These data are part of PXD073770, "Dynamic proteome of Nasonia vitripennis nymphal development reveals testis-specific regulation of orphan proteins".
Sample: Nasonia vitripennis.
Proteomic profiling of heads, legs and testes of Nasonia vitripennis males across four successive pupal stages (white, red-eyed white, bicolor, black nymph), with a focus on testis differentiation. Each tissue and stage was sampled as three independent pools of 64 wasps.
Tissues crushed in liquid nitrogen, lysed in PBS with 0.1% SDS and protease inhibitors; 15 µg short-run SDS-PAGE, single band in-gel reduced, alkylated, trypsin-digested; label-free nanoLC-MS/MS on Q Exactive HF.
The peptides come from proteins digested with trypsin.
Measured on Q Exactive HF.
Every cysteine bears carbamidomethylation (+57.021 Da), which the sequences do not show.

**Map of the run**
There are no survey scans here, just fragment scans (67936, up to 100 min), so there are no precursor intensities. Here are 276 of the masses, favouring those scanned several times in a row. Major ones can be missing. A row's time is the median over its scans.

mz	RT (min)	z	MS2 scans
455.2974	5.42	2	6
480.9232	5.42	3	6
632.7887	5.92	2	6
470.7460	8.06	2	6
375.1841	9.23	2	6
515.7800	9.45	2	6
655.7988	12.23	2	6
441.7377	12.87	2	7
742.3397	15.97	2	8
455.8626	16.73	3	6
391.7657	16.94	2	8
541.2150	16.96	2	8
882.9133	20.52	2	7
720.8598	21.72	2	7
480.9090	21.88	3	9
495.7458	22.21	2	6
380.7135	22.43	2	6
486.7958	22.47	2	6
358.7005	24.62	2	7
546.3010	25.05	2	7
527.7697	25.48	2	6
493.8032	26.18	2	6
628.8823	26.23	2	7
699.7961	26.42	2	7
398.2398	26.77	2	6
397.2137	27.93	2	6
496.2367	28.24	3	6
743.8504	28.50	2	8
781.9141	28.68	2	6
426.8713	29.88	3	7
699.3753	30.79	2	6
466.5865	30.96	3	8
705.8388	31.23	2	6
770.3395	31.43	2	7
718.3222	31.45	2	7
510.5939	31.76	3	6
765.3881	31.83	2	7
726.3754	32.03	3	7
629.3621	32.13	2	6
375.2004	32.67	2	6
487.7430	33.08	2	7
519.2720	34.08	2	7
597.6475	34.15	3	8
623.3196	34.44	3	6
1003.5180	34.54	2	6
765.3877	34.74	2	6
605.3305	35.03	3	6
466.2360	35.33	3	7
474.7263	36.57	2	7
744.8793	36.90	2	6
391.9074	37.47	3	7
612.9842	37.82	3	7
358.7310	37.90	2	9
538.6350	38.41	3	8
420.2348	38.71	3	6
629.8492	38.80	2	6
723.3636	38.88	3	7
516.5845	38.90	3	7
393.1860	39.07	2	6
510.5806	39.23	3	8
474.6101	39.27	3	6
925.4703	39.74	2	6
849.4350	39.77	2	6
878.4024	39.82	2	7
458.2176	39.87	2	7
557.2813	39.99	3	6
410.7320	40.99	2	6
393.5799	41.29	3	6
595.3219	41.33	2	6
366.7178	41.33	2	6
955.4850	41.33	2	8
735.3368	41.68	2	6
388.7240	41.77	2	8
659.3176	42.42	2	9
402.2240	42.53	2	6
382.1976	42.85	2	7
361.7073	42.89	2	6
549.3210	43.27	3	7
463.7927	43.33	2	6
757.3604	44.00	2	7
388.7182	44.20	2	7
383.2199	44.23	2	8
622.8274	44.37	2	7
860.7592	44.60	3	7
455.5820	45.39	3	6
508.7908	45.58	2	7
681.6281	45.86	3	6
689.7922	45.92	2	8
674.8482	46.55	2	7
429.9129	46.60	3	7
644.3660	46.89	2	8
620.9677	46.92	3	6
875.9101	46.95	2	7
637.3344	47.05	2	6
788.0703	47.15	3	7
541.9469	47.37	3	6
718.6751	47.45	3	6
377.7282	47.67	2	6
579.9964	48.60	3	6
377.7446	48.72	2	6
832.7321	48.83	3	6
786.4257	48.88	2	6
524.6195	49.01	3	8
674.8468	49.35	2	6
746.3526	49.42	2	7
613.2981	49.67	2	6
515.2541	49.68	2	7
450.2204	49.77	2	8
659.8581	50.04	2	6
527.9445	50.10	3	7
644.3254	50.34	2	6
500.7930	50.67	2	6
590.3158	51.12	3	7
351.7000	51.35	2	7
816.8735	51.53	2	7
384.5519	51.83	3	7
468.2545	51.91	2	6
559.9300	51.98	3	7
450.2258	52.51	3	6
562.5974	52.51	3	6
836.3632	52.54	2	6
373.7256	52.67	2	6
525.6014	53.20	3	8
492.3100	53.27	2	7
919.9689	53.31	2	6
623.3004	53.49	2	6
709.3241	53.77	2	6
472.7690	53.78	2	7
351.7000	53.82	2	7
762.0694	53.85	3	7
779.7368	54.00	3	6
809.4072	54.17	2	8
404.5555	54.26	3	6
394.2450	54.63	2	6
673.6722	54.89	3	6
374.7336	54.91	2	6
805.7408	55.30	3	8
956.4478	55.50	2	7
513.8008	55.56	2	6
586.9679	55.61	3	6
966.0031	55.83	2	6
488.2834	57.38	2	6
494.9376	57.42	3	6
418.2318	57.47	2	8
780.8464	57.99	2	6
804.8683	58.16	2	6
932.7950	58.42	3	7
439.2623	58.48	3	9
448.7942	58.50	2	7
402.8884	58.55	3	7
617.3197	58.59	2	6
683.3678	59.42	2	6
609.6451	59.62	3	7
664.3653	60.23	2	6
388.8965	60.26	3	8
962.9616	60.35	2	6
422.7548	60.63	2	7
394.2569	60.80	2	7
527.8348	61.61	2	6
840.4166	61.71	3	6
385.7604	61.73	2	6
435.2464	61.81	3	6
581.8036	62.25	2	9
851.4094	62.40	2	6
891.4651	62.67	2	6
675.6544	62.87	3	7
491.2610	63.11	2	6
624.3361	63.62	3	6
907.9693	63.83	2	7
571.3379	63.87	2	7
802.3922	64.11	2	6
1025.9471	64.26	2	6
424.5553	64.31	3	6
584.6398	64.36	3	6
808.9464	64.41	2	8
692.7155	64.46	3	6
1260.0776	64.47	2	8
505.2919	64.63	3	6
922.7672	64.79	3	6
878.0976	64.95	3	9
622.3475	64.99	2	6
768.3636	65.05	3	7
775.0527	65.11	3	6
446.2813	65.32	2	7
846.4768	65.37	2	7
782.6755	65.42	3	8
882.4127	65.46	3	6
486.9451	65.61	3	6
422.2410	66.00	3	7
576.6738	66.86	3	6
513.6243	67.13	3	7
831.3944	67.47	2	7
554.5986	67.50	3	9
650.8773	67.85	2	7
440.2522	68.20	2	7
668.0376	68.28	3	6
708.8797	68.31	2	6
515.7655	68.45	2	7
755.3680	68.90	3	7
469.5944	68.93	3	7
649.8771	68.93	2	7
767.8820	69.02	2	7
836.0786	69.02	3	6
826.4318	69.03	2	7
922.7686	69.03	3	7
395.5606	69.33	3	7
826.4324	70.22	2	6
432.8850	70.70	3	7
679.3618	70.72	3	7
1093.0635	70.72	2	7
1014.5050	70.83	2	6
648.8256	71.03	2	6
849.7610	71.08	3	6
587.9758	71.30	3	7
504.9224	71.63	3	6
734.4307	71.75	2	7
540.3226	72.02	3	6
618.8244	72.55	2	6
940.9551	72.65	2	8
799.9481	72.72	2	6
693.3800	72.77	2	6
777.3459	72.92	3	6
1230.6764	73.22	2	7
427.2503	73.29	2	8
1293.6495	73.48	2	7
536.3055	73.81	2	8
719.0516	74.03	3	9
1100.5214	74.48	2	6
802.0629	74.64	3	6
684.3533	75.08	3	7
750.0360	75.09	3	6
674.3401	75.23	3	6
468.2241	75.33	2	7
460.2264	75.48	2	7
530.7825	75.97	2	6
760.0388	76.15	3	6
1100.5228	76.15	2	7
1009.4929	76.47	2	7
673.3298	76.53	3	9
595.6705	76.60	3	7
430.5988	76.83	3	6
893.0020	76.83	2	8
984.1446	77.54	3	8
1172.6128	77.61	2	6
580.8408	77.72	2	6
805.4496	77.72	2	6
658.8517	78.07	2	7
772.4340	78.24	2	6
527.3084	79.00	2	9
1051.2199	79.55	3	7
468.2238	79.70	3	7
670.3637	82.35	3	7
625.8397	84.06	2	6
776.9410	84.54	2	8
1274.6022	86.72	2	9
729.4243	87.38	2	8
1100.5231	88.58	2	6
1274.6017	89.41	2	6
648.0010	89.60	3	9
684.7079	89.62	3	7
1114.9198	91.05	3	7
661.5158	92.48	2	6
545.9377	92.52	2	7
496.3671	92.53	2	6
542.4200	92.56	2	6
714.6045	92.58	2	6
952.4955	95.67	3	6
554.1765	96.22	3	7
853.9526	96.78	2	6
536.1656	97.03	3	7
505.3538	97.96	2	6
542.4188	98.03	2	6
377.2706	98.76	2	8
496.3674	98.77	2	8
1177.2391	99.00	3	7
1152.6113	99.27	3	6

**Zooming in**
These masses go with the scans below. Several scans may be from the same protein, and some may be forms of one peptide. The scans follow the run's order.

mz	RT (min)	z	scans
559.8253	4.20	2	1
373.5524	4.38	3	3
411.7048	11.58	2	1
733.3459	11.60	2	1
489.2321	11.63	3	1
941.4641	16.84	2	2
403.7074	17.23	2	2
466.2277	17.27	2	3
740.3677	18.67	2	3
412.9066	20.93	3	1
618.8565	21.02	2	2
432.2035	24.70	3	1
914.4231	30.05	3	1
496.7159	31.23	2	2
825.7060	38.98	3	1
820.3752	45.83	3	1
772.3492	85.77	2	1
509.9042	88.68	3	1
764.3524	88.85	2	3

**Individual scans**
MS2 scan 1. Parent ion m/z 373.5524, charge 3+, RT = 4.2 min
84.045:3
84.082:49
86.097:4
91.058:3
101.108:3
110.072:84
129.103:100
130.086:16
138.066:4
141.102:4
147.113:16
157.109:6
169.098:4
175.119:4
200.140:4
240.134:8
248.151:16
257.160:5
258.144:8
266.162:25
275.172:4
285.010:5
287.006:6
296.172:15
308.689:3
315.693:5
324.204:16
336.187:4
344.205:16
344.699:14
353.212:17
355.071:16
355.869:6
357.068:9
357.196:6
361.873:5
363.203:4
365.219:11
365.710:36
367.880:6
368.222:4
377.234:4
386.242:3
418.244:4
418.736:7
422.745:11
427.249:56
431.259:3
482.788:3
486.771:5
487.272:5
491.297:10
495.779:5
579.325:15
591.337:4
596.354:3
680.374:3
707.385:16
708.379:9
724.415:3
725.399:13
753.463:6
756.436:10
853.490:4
Marked peaks:
84.045 → immonium E-H2O
84.082 → immonium K-NH3
101.108 → immonium K
110.072 → immonium H
129.103 → y_1-H2O
130.086 → y_1-NH3
147.113 → y_1
248.151 → b_2-H2O
257.160 → y_2-H2O
258.144 → y_2-NH3
266.162 → b_2
275.172 → y_2
308.689 → b_5²⁺
367.880 → prec-NH3³⁺
418.244 → y_7-H2O²⁺
418.736 → y_7-NH3²⁺
422.745 → b_7²⁺
427.249 → y_7²⁺
482.788 → y_8-NH3²⁺
486.771 → b_8²⁺
487.272 → b_8²⁺ isotope
491.297 → y_8²⁺
579.325 → int. PPRVE
707.385 → int. PPRVEQ
756.436 → y_6
853.490 → y_7
Candidate sequences:
#1 HKPPRVEQK - near certain, 99%
Source protein: Alpha-actinin, sarcomeric (A0A7M7QBT2)

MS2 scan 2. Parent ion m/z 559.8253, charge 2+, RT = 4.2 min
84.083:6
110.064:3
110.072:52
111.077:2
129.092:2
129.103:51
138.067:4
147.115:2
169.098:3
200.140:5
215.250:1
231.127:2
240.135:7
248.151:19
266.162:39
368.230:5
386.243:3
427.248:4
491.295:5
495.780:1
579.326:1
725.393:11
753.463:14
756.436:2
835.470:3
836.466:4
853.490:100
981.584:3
Same neutral mass as scan 1, in a different charge state and at about the same time. Shared peaks include that scan's b_2, y_1, y_6, y_7, y_7²⁺ and y_8²⁺.
Marked peaks:
110.072 → immonium H
111.077 → immonium H isotope
129.103 → y_1-H2O
147.115 → y_1
248.151 → b_2-H2O
266.162 → b_2
427.248 → y_7²⁺
491.295 → y_8²⁺
579.326 → int. PPRVE
756.436 → y_6
836.466 → y_7-NH3
853.490 → y_7
981.584 → y_8
Candidate sequences:
#1 HKPPRVEQK - near certain, 99%
Source protein: Alpha-actinin, sarcomeric (A0A7M7QBT2)

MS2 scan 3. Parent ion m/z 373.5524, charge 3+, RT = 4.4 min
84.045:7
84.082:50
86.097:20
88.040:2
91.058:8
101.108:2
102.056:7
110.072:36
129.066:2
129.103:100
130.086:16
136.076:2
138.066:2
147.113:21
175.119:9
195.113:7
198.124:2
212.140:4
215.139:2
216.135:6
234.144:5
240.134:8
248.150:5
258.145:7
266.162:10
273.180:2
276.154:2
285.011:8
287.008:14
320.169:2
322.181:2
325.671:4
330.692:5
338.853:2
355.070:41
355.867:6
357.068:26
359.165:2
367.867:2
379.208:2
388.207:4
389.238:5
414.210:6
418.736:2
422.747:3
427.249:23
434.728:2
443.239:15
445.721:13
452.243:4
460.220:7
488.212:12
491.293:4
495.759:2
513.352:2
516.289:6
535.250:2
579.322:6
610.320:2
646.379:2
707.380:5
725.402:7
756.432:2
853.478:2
Same precursor as scan 1 and at about the same time. Shared peaks include that scan's b_2, b_7²⁺, y_1, y_6, y_7, y_7²⁺ and y_8²⁺.
Marked peaks:
84.045 → immonium E-H2O
84.082 → immonium K-NH3
101.108 → immonium K
102.056 → immonium E
110.072 → immonium H
129.103 → y_1-H2O
130.086 → y_1-NH3
147.113 → y_1
248.150 → b_2-H2O
258.145 → y_2-NH3
266.162 → b_2
418.736 → y_7-NH3²⁺
422.747 → b_7²⁺
427.249 → y_7²⁺
443.239 → b_4-NH3
491.293 → y_8²⁺
579.322 → int. PPRVE
707.380 → int. PPRVEQ
756.432 → y_6
853.478 → y_7
Candidate sequences:
#1 HKPPRVEQK - near certain, 99%
Source protein: Alpha-actinin, sarcomeric (A0A7M7QBT2)

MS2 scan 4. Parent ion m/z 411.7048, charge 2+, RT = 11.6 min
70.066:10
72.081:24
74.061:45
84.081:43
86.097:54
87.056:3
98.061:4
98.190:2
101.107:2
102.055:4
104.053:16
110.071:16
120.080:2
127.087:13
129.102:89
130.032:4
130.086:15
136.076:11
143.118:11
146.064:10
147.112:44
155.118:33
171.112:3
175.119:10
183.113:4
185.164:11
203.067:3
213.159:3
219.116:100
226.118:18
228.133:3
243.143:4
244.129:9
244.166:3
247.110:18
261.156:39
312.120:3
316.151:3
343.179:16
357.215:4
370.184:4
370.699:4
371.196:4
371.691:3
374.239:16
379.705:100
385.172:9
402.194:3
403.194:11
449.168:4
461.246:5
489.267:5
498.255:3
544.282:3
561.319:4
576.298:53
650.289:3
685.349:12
Marked peaks:
72.081 → immonium V
84.081 → immonium K-NH3
86.097 → immonium L/I
87.056 → immonium N
101.107 → immonium K
104.053 → immonium M
129.102 → y_1-H2O
130.086 → y_1-NH3
147.112 → y_1
183.113 → b_2-CH4SO
203.067 → int. SD
219.116 → a_2
228.133 → int. IN
243.143 → y_2-H2O
244.129 → y_2-NH3
247.110 → b_2
261.156 → y_2
316.151 → int. SDI
357.215 → y_3-NH3
374.239 → y_3
379.705 → prec-CH4SO²⁺
385.172 → b_4-CH4SO
403.194 → prec-NH3²⁺
449.168 → b_4
489.267 → y_4
498.255 → b_5-CH4SO
576.298 → y_5
Candidate sequences:
#1 M[Oxidation]VSDINK - near certain, 99%
Source protein: Alpha-actinin, sarcomeric (A0A7M7QBT2)

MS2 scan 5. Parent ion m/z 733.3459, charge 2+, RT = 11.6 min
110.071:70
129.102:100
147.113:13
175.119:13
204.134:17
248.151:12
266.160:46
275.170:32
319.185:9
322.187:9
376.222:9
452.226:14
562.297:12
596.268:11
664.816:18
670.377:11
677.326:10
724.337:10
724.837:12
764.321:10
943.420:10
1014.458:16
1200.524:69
Marked peaks:
110.071 → immonium H
129.102 → y_1-H2O
147.113 → y_1
204.134 → y_2
248.151 → b_2-H2O
266.160 → b_2
275.170 → y_3
319.185 → b_3-H2O
376.222 → y_4
452.226 → b_4
562.297 → y_5
596.268 → b_10²⁺
664.816 → y_12²⁺
677.326 → y_6
724.337 → prec-H2O²⁺
724.837 → prec-NH3²⁺
943.420 → y_8
1014.458 → y_9
1200.524 → y_11
Candidate sequences:
#1 HKADAHEDWTAGK - near certain, 99%
Source protein: Alpha-actinin, sarcomeric (A0A7M7QBT2)

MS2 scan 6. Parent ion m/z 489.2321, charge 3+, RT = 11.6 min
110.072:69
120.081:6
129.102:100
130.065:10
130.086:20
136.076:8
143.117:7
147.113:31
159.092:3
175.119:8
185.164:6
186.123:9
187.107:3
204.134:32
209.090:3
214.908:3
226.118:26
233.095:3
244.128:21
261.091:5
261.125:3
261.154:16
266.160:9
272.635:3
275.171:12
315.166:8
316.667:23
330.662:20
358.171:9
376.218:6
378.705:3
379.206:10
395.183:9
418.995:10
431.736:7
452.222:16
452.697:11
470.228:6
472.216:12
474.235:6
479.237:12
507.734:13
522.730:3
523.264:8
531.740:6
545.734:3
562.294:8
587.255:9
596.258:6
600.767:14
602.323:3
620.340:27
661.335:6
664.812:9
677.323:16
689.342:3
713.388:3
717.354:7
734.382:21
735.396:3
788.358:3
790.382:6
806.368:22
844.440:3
Same neutral mass as scan 5, in a different charge state and at about the same time. The peaks in common include scan 5's b_10²⁺, y_1, y_2, y_3, y_4, y_5, y_6 and y_12²⁺.
Marked peaks:
110.072 → immonium H
129.102 → y_1-H2O
130.086 → y_1-NH3
147.113 → y_1
159.092 → immonium W
186.123 → y_2-H2O
187.107 → y_2-NH3
204.134 → y_2
266.160 → b_2
275.171 → y_3
315.166 → int. KAD
330.662 → b_6²⁺
376.218 → y_4
395.183 → b_7²⁺
452.222 → b_4
452.697 → b_8²⁺
472.216 → y_8²⁺
507.734 → y_9²⁺
523.264 → b_5
545.734 → b_9²⁺
562.294 → y_5
587.255 → b_10-H2O²⁺
596.258 → b_10²⁺
600.767 → y_11²⁺
664.812 → y_12²⁺
677.323 → y_6
788.358 → y_7-H2O
806.368 → y_7
Candidate sequences:
#1 HKADAHEDWTAGK - near certain, 99%
Source protein: Alpha-actinin, sarcomeric (A0A7M7QBT2)

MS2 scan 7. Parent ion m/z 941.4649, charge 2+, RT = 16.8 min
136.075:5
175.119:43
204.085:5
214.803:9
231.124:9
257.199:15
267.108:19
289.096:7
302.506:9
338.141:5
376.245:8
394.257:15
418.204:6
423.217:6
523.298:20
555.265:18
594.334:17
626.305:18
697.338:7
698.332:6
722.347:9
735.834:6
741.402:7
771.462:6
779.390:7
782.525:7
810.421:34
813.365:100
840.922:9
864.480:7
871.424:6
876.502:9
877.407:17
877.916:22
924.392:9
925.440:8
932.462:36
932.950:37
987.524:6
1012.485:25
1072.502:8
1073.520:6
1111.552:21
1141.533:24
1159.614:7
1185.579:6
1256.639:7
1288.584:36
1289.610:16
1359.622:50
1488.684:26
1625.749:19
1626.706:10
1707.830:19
Marked peaks:
175.119 → y_1
257.199 → b_2
267.108 → int. HE
376.245 → b_3-H2O
394.257 → b_3
418.204 → y_3
523.298 → b_4
555.265 → y_4
594.334 → b_5
626.305 → y_5
697.338 → y_6
735.834 → y_13-H2O²⁺
741.402 → b_6
810.421 → y_7
813.365 → y_14²⁺
877.407 → y_15²⁺
877.916 → y_15²⁺ isotope
925.440 → y_8
932.462 → prec-H2O²⁺
932.950 → prec-NH3²⁺
1012.485 → y_9
1072.502 → b_9
1141.533 → y_10
1185.579 → b_10
1256.639 → b_11
1288.584 → y_11
1359.622 → y_12
1488.684 → y_13
1625.749 → y_14
1707.830 → b_15
Candidate sequences:
#1 KKHEAFESDLAAHQDR - near certain, 99%
Source protein: Alpha-actinin, sarcomeric (A0A7M7QBT2)

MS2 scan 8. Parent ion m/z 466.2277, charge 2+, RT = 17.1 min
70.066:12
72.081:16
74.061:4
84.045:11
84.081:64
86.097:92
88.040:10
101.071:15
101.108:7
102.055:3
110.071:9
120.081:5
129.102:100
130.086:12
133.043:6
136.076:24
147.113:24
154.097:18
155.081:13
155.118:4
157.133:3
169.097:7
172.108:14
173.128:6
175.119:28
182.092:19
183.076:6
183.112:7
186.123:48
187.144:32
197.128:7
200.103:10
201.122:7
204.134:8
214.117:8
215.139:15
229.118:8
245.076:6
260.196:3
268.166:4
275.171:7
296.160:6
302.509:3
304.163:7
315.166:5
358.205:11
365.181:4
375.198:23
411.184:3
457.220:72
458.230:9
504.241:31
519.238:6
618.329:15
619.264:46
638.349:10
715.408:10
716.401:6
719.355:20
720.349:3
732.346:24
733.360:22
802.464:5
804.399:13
Marked peaks:
84.045 → immonium E-H2O
86.097 → immonium L/I
88.040 → immonium D
101.071 → a_1
102.055 → immonium E
172.108 → a_2
175.119 → y_1
182.092 → b_2-H2O
183.076 → b_2-NH3
200.103 → b_2
296.160 → b_3-NH3
304.163 → y_2
375.198 → y_3
411.184 → b_4-NH3
457.220 → prec-H2O²⁺
504.241 → y_4
619.264 → y_5
732.346 → y_6
Candidate sequences:
#1 QALDEAER - near certain, 99%
Source protein: Alpha-actinin, sarcomeric (A0A7M7QBT2)
Probable second peptide in the scan: NVTVEDAGK [z=2] - y_1 147.113, y_2 204.134, b_2 214.117, y_3 275.171, b_3 315.166, y_5 519.238, y_7 719.355

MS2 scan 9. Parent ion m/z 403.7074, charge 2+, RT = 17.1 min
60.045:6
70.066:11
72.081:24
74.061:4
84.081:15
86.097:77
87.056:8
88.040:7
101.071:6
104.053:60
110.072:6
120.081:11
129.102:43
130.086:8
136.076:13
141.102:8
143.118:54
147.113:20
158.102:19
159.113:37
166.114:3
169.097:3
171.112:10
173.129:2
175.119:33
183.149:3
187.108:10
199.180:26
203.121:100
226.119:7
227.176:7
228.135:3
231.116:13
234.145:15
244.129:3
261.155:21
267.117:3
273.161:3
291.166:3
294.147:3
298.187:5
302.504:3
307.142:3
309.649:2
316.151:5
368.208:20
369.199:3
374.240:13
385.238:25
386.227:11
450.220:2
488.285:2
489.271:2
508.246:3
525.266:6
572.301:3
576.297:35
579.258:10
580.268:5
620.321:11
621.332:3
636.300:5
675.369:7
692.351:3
Relative to scan 4, this peptide measures about 15.99 Da lighter. The peaks in common include scan 4's y_1, y_2, y_3, y_4 and y_5. Moved by the same mass: scan 4's b_2 to 231.116.
Marked peaks:
60.045 → immonium S
72.081 → immonium V
84.081 → immonium K-NH3
86.097 → immonium L/I
87.056 → immonium N
88.040 → immonium D
104.053 → immonium M
129.102 → y_1-H2O
130.086 → y_1-NH3
147.113 → y_1
159.113 → int. VS-CO
169.097 → int. VS-H2O
187.108 → int. VS
203.121 → a_2
228.135 → int. IN
231.116 → b_2
244.129 → y_2-NH3
261.155 → y_2
316.151 → int. SDI
374.240 → y_3
489.271 → y_4
576.297 → y_5
675.369 → y_6
Candidate sequences:
#1 MVSDINK - near certain, 99%
Source protein: Alpha-actinin, sarcomeric (A0A7M7QBT2)

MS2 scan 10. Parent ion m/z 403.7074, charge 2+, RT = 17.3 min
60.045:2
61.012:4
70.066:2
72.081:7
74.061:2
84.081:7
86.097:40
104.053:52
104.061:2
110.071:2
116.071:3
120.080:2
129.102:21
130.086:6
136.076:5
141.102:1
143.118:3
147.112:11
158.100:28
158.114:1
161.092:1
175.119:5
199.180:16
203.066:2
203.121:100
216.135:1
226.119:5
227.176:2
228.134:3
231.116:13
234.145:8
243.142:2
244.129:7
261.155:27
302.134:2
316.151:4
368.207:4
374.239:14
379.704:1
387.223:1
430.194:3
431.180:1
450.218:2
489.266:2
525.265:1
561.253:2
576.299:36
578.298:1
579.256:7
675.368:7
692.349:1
The same precursor as scan 9 and at about the same time. The peaks in common include that scan's b_2, y_1, y_2, y_3, y_4, y_5 and y_6.
Marked peaks:
60.045 → immonium S
72.081 → immonium V
84.081 → immonium K-NH3
86.097 → immonium L/I
104.053 → immonium M
129.102 → y_1-H2O
130.086 → y_1-NH3
147.112 → y_1
203.066 → int. SD
203.121 → a_2
228.134 → int. IN
231.116 → b_2
244.129 → y_2-NH3
261.155 → y_2
302.134 → int. VSD
316.151 → int. SDI
374.239 → y_3
430.194 → int. SDIN
489.266 → y_4
576.299 → y_5
675.368 → y_6
Candidate sequences:
#1 MVSDINK - near certain, 99%
Source protein: Alpha-actinin, sarcomeric (A0A7M7QBT2)

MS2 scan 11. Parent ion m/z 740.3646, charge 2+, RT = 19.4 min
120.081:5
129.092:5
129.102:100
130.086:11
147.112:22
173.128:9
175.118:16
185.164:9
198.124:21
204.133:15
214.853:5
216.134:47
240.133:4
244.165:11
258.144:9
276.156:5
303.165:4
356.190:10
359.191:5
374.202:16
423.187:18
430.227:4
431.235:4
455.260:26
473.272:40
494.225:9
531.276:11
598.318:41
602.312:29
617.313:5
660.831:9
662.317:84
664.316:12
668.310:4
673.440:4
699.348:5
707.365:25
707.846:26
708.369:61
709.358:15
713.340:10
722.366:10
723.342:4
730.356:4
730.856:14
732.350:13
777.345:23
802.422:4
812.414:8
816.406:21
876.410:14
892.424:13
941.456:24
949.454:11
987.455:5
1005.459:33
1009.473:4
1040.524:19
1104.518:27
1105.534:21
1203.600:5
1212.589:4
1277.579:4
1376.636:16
Marked peaks:
129.102 → y_1-H2O
130.086 → y_1-NH3
147.112 → y_1
173.128 → a_2
204.133 → y_2
531.276 → y_5
708.369 → prec-CH4SO²⁺
802.422 → b_7
949.454 → b_8
1212.589 → b_11-CH4SO
Candidate sequences:
#1 LSNRPAYM[Oxidation]PTEGK - very likely, 90%
Source protein: Alpha-actinin, sarcomeric (A0A7M7QBT2)

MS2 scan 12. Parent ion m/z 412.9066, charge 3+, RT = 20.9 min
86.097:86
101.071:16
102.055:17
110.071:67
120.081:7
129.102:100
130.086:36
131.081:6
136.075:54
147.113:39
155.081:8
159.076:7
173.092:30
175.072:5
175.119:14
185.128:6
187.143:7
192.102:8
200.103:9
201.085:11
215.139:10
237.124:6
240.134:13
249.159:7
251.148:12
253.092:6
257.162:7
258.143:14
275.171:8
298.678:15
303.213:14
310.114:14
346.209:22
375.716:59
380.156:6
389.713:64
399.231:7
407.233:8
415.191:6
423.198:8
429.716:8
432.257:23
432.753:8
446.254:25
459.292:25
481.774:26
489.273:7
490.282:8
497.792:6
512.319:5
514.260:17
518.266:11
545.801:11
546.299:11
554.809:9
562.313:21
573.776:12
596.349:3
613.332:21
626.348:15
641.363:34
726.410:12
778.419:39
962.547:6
Marked peaks:
86.097 → immonium L/I
101.071 → immonium Q
102.055 → immonium E
110.071 → immonium H
129.102 → y_1-H2O
130.086 → y_1-NH3
147.113 → y_1
185.128 → int. LA
200.103 → int. AQ
215.139 → a_2
251.148 → int. HL
257.162 → y_2-H2O
258.143 → y_2-NH3
275.171 → y_2
298.678 → y_5²⁺
346.209 → y_3
389.713 → b_6²⁺
399.231 → b_3
407.233 → prec-NH3³⁺
446.254 → b_7²⁺
459.292 → y_4
481.774 → b_8²⁺
489.273 → y_8-NH3²⁺
497.792 → y_8²⁺
512.319 → b_4
545.801 → b_9²⁺
546.299 → b_9²⁺ isotope
562.313 → y_9²⁺
596.349 → y_5
641.363 → b_5
778.419 → b_6
962.547 → b_8
Candidate sequences:
#1 LERLEHLAQK - near certain, 99%
Source protein: Alpha-actinin, sarcomeric (A0A7M7QBT2)

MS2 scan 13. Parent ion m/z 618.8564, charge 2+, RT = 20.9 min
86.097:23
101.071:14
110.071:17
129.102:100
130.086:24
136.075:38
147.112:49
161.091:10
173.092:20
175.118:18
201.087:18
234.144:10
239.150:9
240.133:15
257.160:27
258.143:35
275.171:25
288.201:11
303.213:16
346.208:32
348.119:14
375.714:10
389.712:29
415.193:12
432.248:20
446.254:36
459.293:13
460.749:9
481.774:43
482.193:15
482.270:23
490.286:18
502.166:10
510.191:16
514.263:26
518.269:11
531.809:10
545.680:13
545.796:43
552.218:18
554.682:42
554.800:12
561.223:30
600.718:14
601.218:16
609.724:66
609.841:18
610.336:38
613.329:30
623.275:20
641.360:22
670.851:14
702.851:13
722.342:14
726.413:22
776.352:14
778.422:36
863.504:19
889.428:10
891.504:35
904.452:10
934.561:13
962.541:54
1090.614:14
The same neutral mass as scan 12, at another charge and at about the same time. The peaks in common include scan 12's b_6²⁺, b_7²⁺, b_8, b_8²⁺, y_1, y_2, y_3 and y_4.
Marked peaks:
86.097 → immonium L/I
101.071 → immonium Q
110.071 → immonium H
129.102 → y_1-H2O
130.086 → y_1-NH3
147.112 → y_1
257.160 → y_2-H2O
258.143 → y_2-NH3
275.171 → y_2
346.208 → y_3
389.712 → b_6²⁺
446.254 → b_7²⁺
459.293 → y_4
481.774 → b_8²⁺
610.336 → prec-NH3²⁺
641.360 → b_5
778.422 → b_6
863.504 → a_7
891.504 → b_7
962.541 → b_8
Candidate sequences:
#1 LERLEHLAQK - near certain, 99%
Source protein: Alpha-actinin, sarcomeric (A0A7M7QBT2)

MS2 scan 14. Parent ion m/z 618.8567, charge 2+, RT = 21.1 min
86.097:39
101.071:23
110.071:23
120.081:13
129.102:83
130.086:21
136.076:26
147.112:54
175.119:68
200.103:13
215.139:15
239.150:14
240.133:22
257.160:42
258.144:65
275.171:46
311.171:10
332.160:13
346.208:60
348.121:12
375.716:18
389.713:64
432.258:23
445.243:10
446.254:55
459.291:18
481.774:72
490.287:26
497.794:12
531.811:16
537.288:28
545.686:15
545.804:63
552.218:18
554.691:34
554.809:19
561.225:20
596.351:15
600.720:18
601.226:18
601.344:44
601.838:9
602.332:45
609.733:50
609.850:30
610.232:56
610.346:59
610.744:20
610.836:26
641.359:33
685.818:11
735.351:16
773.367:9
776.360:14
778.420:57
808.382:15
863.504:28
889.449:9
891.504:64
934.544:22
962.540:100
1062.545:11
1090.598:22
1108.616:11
The same precursor as scan 13 and at about the same time. Shared peaks include scan 13's b_7, b_7²⁺, b_8, b_8²⁺, y_1, y_2, y_3 and y_4.
Marked peaks:
86.097 → immonium L/I
101.071 → immonium Q
110.071 → immonium H
129.102 → y_1-H2O
130.086 → y_1-NH3
147.112 → y_1
200.103 → int. AQ
215.139 → a_2
257.160 → y_2-H2O
258.144 → y_2-NH3
275.171 → y_2
346.208 → y_3
389.713 → b_6²⁺
446.254 → b_7²⁺
459.291 → y_4
481.774 → b_8²⁺
497.794 → y_8²⁺
537.288 → b_9-NH3²⁺
545.804 → b_9²⁺
596.351 → y_5
609.850 → prec-H2O²⁺
610.346 → prec-NH3²⁺
641.359 → b_5
778.420 → b_6
863.504 → a_7
891.504 → b_7
934.544 → a_8
962.540 → b_8
1090.598 → b_9
Candidate sequences:
#1 LERLEHLAQK - near certain, 99%
Source protein: Alpha-actinin, sarcomeric (A0A7M7QBT2)

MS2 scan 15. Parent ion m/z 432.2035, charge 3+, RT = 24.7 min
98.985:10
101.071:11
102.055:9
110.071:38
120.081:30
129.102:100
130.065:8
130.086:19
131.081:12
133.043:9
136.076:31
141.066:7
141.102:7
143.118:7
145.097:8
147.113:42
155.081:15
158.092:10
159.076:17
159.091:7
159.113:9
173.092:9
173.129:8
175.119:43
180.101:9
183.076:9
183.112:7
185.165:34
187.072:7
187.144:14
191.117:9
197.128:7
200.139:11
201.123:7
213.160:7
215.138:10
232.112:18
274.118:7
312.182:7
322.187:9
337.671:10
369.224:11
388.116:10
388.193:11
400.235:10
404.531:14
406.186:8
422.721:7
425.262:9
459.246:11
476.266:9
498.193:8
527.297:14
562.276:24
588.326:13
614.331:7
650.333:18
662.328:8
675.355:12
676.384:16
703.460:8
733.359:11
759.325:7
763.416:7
Marked peaks:
101.071 → immonium Q
102.055 → a_1
110.071 → immonium H
120.081 → immonium F
158.092 → y_1-NH3
175.119 → y_1
322.187 → y_2
337.671 → y_5²⁺
388.116 → b_3-H2O
388.193 → y_6²⁺
459.246 → y_3
Candidate sequences:
#1 EEM[Oxidation]LTSQHFR via the M+1 peak - toss-up, 60%
#2 something unlisted - toss-up, 40%
Source protein: Alpha-actinin, sarcomeric (A0A7M7QBT2), if the peptide is right

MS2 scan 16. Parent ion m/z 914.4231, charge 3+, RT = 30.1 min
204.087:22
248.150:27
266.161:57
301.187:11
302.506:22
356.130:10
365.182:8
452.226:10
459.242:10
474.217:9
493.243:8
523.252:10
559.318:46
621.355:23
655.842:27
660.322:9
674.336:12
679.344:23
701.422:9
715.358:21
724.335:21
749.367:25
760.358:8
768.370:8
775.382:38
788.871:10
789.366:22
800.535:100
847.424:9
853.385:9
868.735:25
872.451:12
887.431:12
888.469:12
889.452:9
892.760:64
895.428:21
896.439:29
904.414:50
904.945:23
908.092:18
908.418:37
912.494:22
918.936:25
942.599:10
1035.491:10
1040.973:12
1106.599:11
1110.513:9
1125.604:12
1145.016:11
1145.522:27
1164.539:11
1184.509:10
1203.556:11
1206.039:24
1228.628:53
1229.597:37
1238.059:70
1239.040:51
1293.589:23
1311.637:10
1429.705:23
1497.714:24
Marked peaks:
248.150 → b_2-H2O
266.161 → b_2
452.226 → b_4
459.242 → y_3
660.322 → b_6
674.336 → y_5
724.335 → b_13²⁺
775.382 → y_6
788.871 → b_14²⁺
789.366 → b_7
853.385 → b_15²⁺
888.469 → y_7
892.760 → prec-CH4SO³⁺
908.092 → prec-H2O³⁺
908.418 → prec-NH3³⁺
918.936 → y_15²⁺
1035.491 → y_8
1040.973 → y_17²⁺
1145.016 → y_19²⁺
1145.522 → y_19²⁺ isotope
1164.539 → y_9
1229.597 → y_10-CH4SO
1238.059 → y_21²⁺
1293.589 → y_10
Candidate sequences:
#1 HKADAHEDWTAGKEEM[Oxidation]LTSQHFR via the M+1 peak - near certain, 99%
Source protein: Alpha-actinin, sarcomeric (A0A7M7QBT2)

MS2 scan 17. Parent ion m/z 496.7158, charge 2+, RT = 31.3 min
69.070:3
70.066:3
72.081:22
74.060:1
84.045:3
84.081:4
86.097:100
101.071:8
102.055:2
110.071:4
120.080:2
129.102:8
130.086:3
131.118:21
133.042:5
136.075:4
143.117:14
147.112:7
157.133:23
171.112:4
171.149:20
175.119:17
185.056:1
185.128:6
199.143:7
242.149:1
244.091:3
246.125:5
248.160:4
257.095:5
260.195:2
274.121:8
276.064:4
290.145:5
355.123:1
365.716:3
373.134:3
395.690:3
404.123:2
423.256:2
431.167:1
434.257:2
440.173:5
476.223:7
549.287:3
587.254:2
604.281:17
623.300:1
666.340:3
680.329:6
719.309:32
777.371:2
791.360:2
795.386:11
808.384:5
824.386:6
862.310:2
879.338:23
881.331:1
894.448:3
Marked peaks:
84.045 → immonium Q-NH3
86.097 → immonium L/I
101.071 → immonium Q
133.042 → immonium C(cam)
175.119 → y_1
244.091 → int. DQ
246.125 → a_2
274.121 → b_2
276.064 → int. CD
290.145 → y_2
404.123 → int. CDQ
431.167 → y_6-H2O²⁺
440.173 → y_6²⁺
476.223 → y_3
587.254 → y_4-NH3
604.281 → y_4
719.309 → y_5
862.310 → y_6-NH3
879.338 → y_6
Candidate sequences:
#1 ICDQWDR - near certain, 99%
Source protein: Alpha-actinin, sarcomeric (A0A7M7QBT2)
Probable second peptide in the scan: VVENEYLK [z=2] - y_1 147.112, b_2 199.143, y_2 260.195, y_3 423.256, y_5 666.340, y_6 795.386, y_7 894.448

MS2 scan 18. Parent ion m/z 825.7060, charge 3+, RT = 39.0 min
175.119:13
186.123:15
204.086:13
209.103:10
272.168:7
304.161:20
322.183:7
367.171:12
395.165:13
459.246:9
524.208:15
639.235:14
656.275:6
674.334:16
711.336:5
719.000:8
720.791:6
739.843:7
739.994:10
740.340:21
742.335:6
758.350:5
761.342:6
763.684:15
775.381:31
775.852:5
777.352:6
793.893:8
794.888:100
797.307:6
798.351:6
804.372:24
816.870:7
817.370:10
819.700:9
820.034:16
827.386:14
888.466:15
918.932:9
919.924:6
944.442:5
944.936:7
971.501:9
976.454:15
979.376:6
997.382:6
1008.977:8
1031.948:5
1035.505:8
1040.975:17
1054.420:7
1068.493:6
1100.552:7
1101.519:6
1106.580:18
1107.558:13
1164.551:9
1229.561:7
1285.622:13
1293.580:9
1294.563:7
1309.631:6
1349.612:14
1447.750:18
Marked peaks:
175.119 → y_1
322.183 → y_2
367.171 → a_4
395.165 → b_4
459.246 → y_3
524.208 → b_5
639.235 → b_6
656.275 → b_12²⁺
674.334 → y_5
711.336 → y_11²⁺
720.791 → b_13²⁺
739.843 → y_12²⁺
758.350 → y_6-NH3
763.684 → y_19³⁺
775.381 → y_6
804.372 → prec-CH4SO³⁺
817.370 → y_14-NH3²⁺
819.700 → prec-H2O³⁺
820.034 → prec-NH3³⁺
888.466 → y_7
918.932 → y_15²⁺
944.442 → y_16-CH4SO²⁺
944.936 → y_16-CH4SO²⁺ isotope
971.501 → y_8-CH4SO
976.454 → y_16²⁺
979.376 → b_9-H2O
997.382 → b_9
1008.977 → y_17-CH4SO²⁺
1031.948 → y_17-H2O²⁺
1035.505 → y_8
1040.975 → y_17²⁺
1054.420 → b_10
1164.551 → y_9
1293.580 → y_10
Candidate sequences:
#1 ADAHEDWTAGKEEM[Oxidation]LTSQHFR - near certain, 99%
Source protein: Alpha-actinin, sarcomeric (A0A7M7QBT2)

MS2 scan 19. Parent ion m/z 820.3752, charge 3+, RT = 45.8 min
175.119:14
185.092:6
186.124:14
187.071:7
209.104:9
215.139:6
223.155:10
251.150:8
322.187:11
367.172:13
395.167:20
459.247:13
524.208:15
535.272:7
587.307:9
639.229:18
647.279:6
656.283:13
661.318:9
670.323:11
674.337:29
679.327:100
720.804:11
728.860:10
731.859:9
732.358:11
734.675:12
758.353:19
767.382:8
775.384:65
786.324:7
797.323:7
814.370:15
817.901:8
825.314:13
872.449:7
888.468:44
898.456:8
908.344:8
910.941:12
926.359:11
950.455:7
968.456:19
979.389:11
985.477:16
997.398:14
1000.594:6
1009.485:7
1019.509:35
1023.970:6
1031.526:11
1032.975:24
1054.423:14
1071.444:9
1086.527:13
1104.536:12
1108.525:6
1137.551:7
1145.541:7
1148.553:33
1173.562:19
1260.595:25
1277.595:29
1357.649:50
Relative to scan 18, this peptide measures about 15.99 Da lighter. Recurring here: scan 18's b_12²⁺, b_13²⁺, y_1, y_2, y_3, y_5, y_6 and y_7. Moved by the same mass, divided by the ion's charge: scan 18's y_8 to 1019.509, y_9 to 1148.553, y_10 to 1277.595, y_12²⁺ to 731.859, y_15²⁺ to 910.941.
Marked peaks:
175.119 → y_1
186.124 → int. GK
187.071 → b_2
209.104 → int. AH
215.139 → int. LT
322.187 → y_2
367.172 → a_4
395.167 → b_4
459.247 → y_3
524.208 → b_5
587.307 → y_4
647.279 → b_12-H2O²⁺
656.283 → b_12²⁺
674.337 → y_5
720.804 → b_13²⁺
731.859 → y_12²⁺
732.358 → y_12²⁺ isotope
734.675 → y_18³⁺
758.353 → y_6-NH3
767.382 → y_13²⁺
775.384 → y_6
786.324 → b_14²⁺
797.323 → a_7
814.370 → prec-H2O³⁺
817.901 → y_14²⁺
825.314 → b_7
888.468 → y_7
910.941 → y_15²⁺
926.359 → b_8
968.456 → y_16²⁺
979.389 → b_9-H2O
997.398 → b_9
1019.509 → y_8
1023.970 → y_17-H2O²⁺
1032.975 → y_17²⁺
1054.423 → b_10
1148.553 → y_9
1277.595 → y_10
Candidate sequences:
#1 ADAHEDWTAGKEEMLTSQHFR - near certain, 99%
Source protein: Alpha-actinin, sarcomeric (A0A7M7QBT2)

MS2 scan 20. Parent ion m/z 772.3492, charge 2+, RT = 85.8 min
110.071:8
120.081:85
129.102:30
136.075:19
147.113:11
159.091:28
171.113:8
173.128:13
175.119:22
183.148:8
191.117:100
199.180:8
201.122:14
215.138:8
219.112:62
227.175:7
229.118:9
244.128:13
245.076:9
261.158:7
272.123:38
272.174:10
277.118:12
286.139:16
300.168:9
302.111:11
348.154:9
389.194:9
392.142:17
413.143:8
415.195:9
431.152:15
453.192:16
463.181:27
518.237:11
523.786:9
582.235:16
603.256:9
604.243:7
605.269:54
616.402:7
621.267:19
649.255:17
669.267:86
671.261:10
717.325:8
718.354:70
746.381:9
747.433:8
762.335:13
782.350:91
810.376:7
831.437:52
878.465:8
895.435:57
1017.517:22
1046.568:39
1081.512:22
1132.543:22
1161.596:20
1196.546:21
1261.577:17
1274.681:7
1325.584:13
Marked peaks:
120.081 → immonium F
159.091 → immonium W
173.128 → int. LS-CO
175.119 → y_1
191.117 → a_2
199.180 → int. LL-CO
201.122 → int. LS
219.112 → b_2
227.175 → int. LL
245.076 → int. ED
272.174 → int. WL-CO
277.118 → int. FE
300.168 → int. WL
302.111 → int. DW
348.154 → b_3
389.194 → y_3-CH4SO
392.142 → int. FED
413.143 → int. EDW-H2O
415.195 → int. DWL
431.152 → int. EDW
453.192 → y_3
463.181 → b_4
518.237 → y_4-CH4SO
582.235 → y_4
605.269 → y_5-CH4SO
621.267 → a_5
649.255 → b_5
669.267 → y_5
718.354 → y_6-CH4SO
782.350 → y_6
831.437 → y_7-CH4SO
895.435 → y_7
1017.517 → y_8-CH4SO
1081.512 → y_8
1132.543 → y_9-CH4SO
1196.546 → y_9
1261.577 → y_10-CH4SO
1325.584 → y_10
Candidate sequences:
#1 AFEDWLLSEMM[Oxidation]R - toss-up, 55%
#2 AFEDWLLSEM[Oxidation]MR - toss-up, 40%
Source protein: Alpha-actinin, sarcomeric (A0A7M7QBT2)

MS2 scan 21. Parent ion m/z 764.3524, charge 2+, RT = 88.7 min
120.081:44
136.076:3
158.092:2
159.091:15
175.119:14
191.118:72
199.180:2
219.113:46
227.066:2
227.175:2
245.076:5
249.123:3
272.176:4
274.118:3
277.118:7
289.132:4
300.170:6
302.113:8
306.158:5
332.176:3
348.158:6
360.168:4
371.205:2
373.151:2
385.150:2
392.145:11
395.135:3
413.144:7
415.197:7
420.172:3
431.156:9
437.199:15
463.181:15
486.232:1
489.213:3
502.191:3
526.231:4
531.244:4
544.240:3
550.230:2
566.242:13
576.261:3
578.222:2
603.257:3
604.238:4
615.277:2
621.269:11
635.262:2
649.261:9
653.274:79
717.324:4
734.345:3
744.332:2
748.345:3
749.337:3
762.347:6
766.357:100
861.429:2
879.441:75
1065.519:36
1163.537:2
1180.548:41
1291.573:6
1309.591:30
Marked peaks:
120.081 → immonium F
158.092 → y_1-NH3
159.091 → immonium W
175.119 → y_1
191.118 → a_2
199.180 → int. LL-CO
219.113 → b_2
227.066 → int. ED-H2O
227.175 → int. LL
245.076 → int. ED
249.123 → int. FE-CO
272.176 → int. WL-CO
274.118 → int. DW-CO
277.118 → int. FE
289.132 → y_2-NH3
300.170 → int. WL
302.113 → int. DW
306.158 → y_2
348.158 → b_3
392.145 → int. FED
413.144 → int. EDW-H2O
415.197 → int. DWL
420.172 → y_3-NH3
431.156 → int. EDW
437.199 → y_3
463.181 → b_4
544.240 → int. EDWL
566.242 → y_4
578.222 → int. FEDW
621.269 → a_5
635.262 → y_5-H2O
649.261 → b_5
653.274 → y_5
734.345 → a_6
744.332 → b_6-H2O
748.345 → y_6-H2O
749.337 → y_6-NH3
762.347 → b_6
766.357 → y_6
861.429 → y_7-H2O
879.441 → y_7
1065.519 → y_8
1180.548 → y_9
1291.573 → y_10-H2O
1309.591 → y_10
Candidate sequences:
#1 AFEDWLLSEMMR - near certain, 99%
Source protein: Alpha-actinin, sarcomeric (A0A7M7QBT2)

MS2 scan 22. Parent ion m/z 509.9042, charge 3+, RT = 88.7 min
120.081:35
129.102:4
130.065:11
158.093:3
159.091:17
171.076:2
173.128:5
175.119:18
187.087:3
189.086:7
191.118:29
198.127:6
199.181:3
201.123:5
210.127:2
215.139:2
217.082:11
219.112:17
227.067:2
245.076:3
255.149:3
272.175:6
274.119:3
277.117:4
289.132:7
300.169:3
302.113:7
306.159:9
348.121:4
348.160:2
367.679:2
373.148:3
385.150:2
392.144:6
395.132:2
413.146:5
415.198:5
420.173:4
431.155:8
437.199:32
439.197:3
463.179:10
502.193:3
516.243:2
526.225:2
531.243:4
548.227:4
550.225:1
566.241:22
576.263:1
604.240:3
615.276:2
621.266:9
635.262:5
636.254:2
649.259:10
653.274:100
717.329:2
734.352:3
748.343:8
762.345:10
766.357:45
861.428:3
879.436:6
The same neutral mass as scan 21, at another charge and at about the same time. Shared peaks include scan 21's b_6, y_1, y_2, y_3, y_4, y_5, y_6 and y_7.
Marked peaks:
120.081 → immonium F
158.093 → y_1-NH3
159.091 → immonium W
173.128 → int. LS-CO
175.119 → y_1
189.086 → int. SE-CO
191.118 → a_2
201.123 → int. LS
217.082 → int. SE
219.112 → b_2
227.067 → int. ED-H2O
245.076 → int. ED
272.175 → int. WL-CO
274.119 → int. DW-CO
277.117 → int. FE
289.132 → y_2-NH3
300.169 → int. WL
302.113 → int. DW
306.159 → y_2
348.121 → int. SEM
392.144 → int. FED
413.146 → int. EDW-H2O
415.198 → int. DWL
420.173 → y_3-NH3
431.155 → int. EDW
437.199 → y_3
463.179 → b_4
548.227 → y_4-H2O
566.241 → y_4
621.266 → a_5
635.262 → y_5-H2O
649.259 → b_5
653.274 → y_5
734.352 → a_6
748.343 → y_6-H2O
762.345 → b_6
766.357 → y_6
861.428 → y_7-H2O
879.436 → y_7
Candidate sequences:
#1 AFEDWLLSEMMR - near certain, 99%
Source protein: Alpha-actinin, sarcomeric (A0A7M7QBT2)

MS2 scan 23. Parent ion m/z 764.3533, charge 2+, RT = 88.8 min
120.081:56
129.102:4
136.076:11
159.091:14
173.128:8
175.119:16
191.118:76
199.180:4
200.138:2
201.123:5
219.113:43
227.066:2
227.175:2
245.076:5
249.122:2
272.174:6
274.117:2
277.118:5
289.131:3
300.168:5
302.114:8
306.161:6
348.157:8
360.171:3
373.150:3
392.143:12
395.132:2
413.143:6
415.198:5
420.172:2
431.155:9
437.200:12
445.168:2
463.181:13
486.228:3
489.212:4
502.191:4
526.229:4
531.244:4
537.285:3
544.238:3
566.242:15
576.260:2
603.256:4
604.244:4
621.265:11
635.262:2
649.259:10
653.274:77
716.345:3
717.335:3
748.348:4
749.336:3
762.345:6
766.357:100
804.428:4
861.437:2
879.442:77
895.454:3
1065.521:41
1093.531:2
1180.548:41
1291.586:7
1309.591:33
Same neutral mass as scan 22, in a different charge state and at about the same time. Recurring here: that scan's b_6, y_1, y_2, y_3, y_4, y_5, y_6 and y_7.
Marked peaks:
120.081 → immonium F
159.091 → immonium W
173.128 → int. LS-CO
175.119 → y_1
191.118 → a_2
199.180 → int. LL-CO
201.123 → int. LS
219.113 → b_2
227.066 → int. ED-H2O
227.175 → int. LL
245.076 → int. ED
249.122 → int. FE-CO
272.174 → int. WL-CO
274.117 → int. DW-CO
277.118 → int. FE
289.131 → y_2-NH3
300.168 → int. WL
302.114 → int. DW
306.161 → y_2
348.157 → b_3
392.143 → int. FED
413.143 → int. EDW-H2O
415.198 → int. DWL
420.172 → y_3-NH3
431.155 → int. EDW
437.200 → y_3
445.168 → b_4-H2O
463.181 → b_4
544.238 → int. EDWL
566.242 → y_4
621.265 → a_5
635.262 → y_5-H2O
649.259 → b_5
653.274 → y_5
748.348 → y_6-H2O
749.336 → y_6-NH3
762.345 → b_6
766.357 → y_6
861.437 → y_7-H2O
879.442 → y_7
1065.521 → y_8
1180.548 → y_9
1291.586 → y_10-H2O
1309.591 → y_10
Candidate sequences:
#1 AFEDWLLSEMMR - near certain, 99%
Source protein: Alpha-actinin, sarcomeric (A0A7M7QBT2)

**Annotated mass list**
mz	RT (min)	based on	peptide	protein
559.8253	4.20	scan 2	HKPPRVEQK	Alpha-actinin, sarcomeric (A0A7M7QBT2)
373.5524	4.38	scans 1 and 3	HKPPRVEQK	Alpha-actinin, sarcomeric (A0A7M7QBT2)
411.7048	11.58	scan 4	M[Oxidation]VSDINK	Alpha-actinin, sarcomeric (A0A7M7QBT2)
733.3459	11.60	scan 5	HKADAHEDWTAGK	Alpha-actinin, sarcomeric (A0A7M7QBT2)
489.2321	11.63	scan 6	HKADAHEDWTAGK	Alpha-actinin, sarcomeric (A0A7M7QBT2)
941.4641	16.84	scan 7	KKHEAFESDLAAHQDR	Alpha-actinin, sarcomeric (A0A7M7QBT2)
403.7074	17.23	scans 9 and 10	MVSDINK	Alpha-actinin, sarcomeric (A0A7M7QBT2)
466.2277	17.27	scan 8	QALDEAER	Alpha-actinin, sarcomeric (A0A7M7QBT2)
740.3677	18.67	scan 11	LSNRPAYM[Oxidation]PTEGK	Alpha-actinin, sarcomeric (A0A7M7QBT2)
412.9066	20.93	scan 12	LERLEHLAQK	Alpha-actinin, sarcomeric (A0A7M7QBT2)
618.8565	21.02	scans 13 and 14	LERLEHLAQK	Alpha-actinin, sarcomeric (A0A7M7QBT2)
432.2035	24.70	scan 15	EEM[Oxidation]LTSQHFR via the M+1 peak (uncertain)	Alpha-actinin, sarcomeric (A0A7M7QBT2), if the peptide is right
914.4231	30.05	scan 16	HKADAHEDWTAGKEEM[Oxidation]LTSQHFR via the M+1 peak	Alpha-actinin, sarcomeric (A0A7M7QBT2)
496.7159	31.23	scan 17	ICDQWDR	Alpha-actinin, sarcomeric (A0A7M7QBT2)
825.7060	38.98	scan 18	ADAHEDWTAGKEEM[Oxidation]LTSQHFR	Alpha-actinin, sarcomeric (A0A7M7QBT2)
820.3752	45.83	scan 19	ADAHEDWTAGKEEMLTSQHFR	Alpha-actinin, sarcomeric (A0A7M7QBT2)
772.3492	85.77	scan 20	AFEDWLLSEMM[Oxidation]R (site uncertain)	Alpha-actinin, sarcomeric (A0A7M7QBT2)
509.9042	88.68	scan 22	AFEDWLLSEMMR	Alpha-actinin, sarcomeric (A0A7M7QBT2)
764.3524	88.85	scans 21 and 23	AFEDWLLSEMMR	Alpha-actinin, sarcomeric (A0A7M7QBT2)

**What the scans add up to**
- Scans 1, 2, 3, 4, 5, 6, 7, 8, 9, 10, 11, 12, 13, 14, 16, 17, 18, 19, 20, 21, 22 and 23: 11 peptides of Alpha-actinin, sarcomeric (A0A7M7QBT2). These scans cover residues 322-330, 346-365, 376-397, 400-422, 434-449, 478-484 and 494-501 of its 891 residues. Scan 15 may belong here too.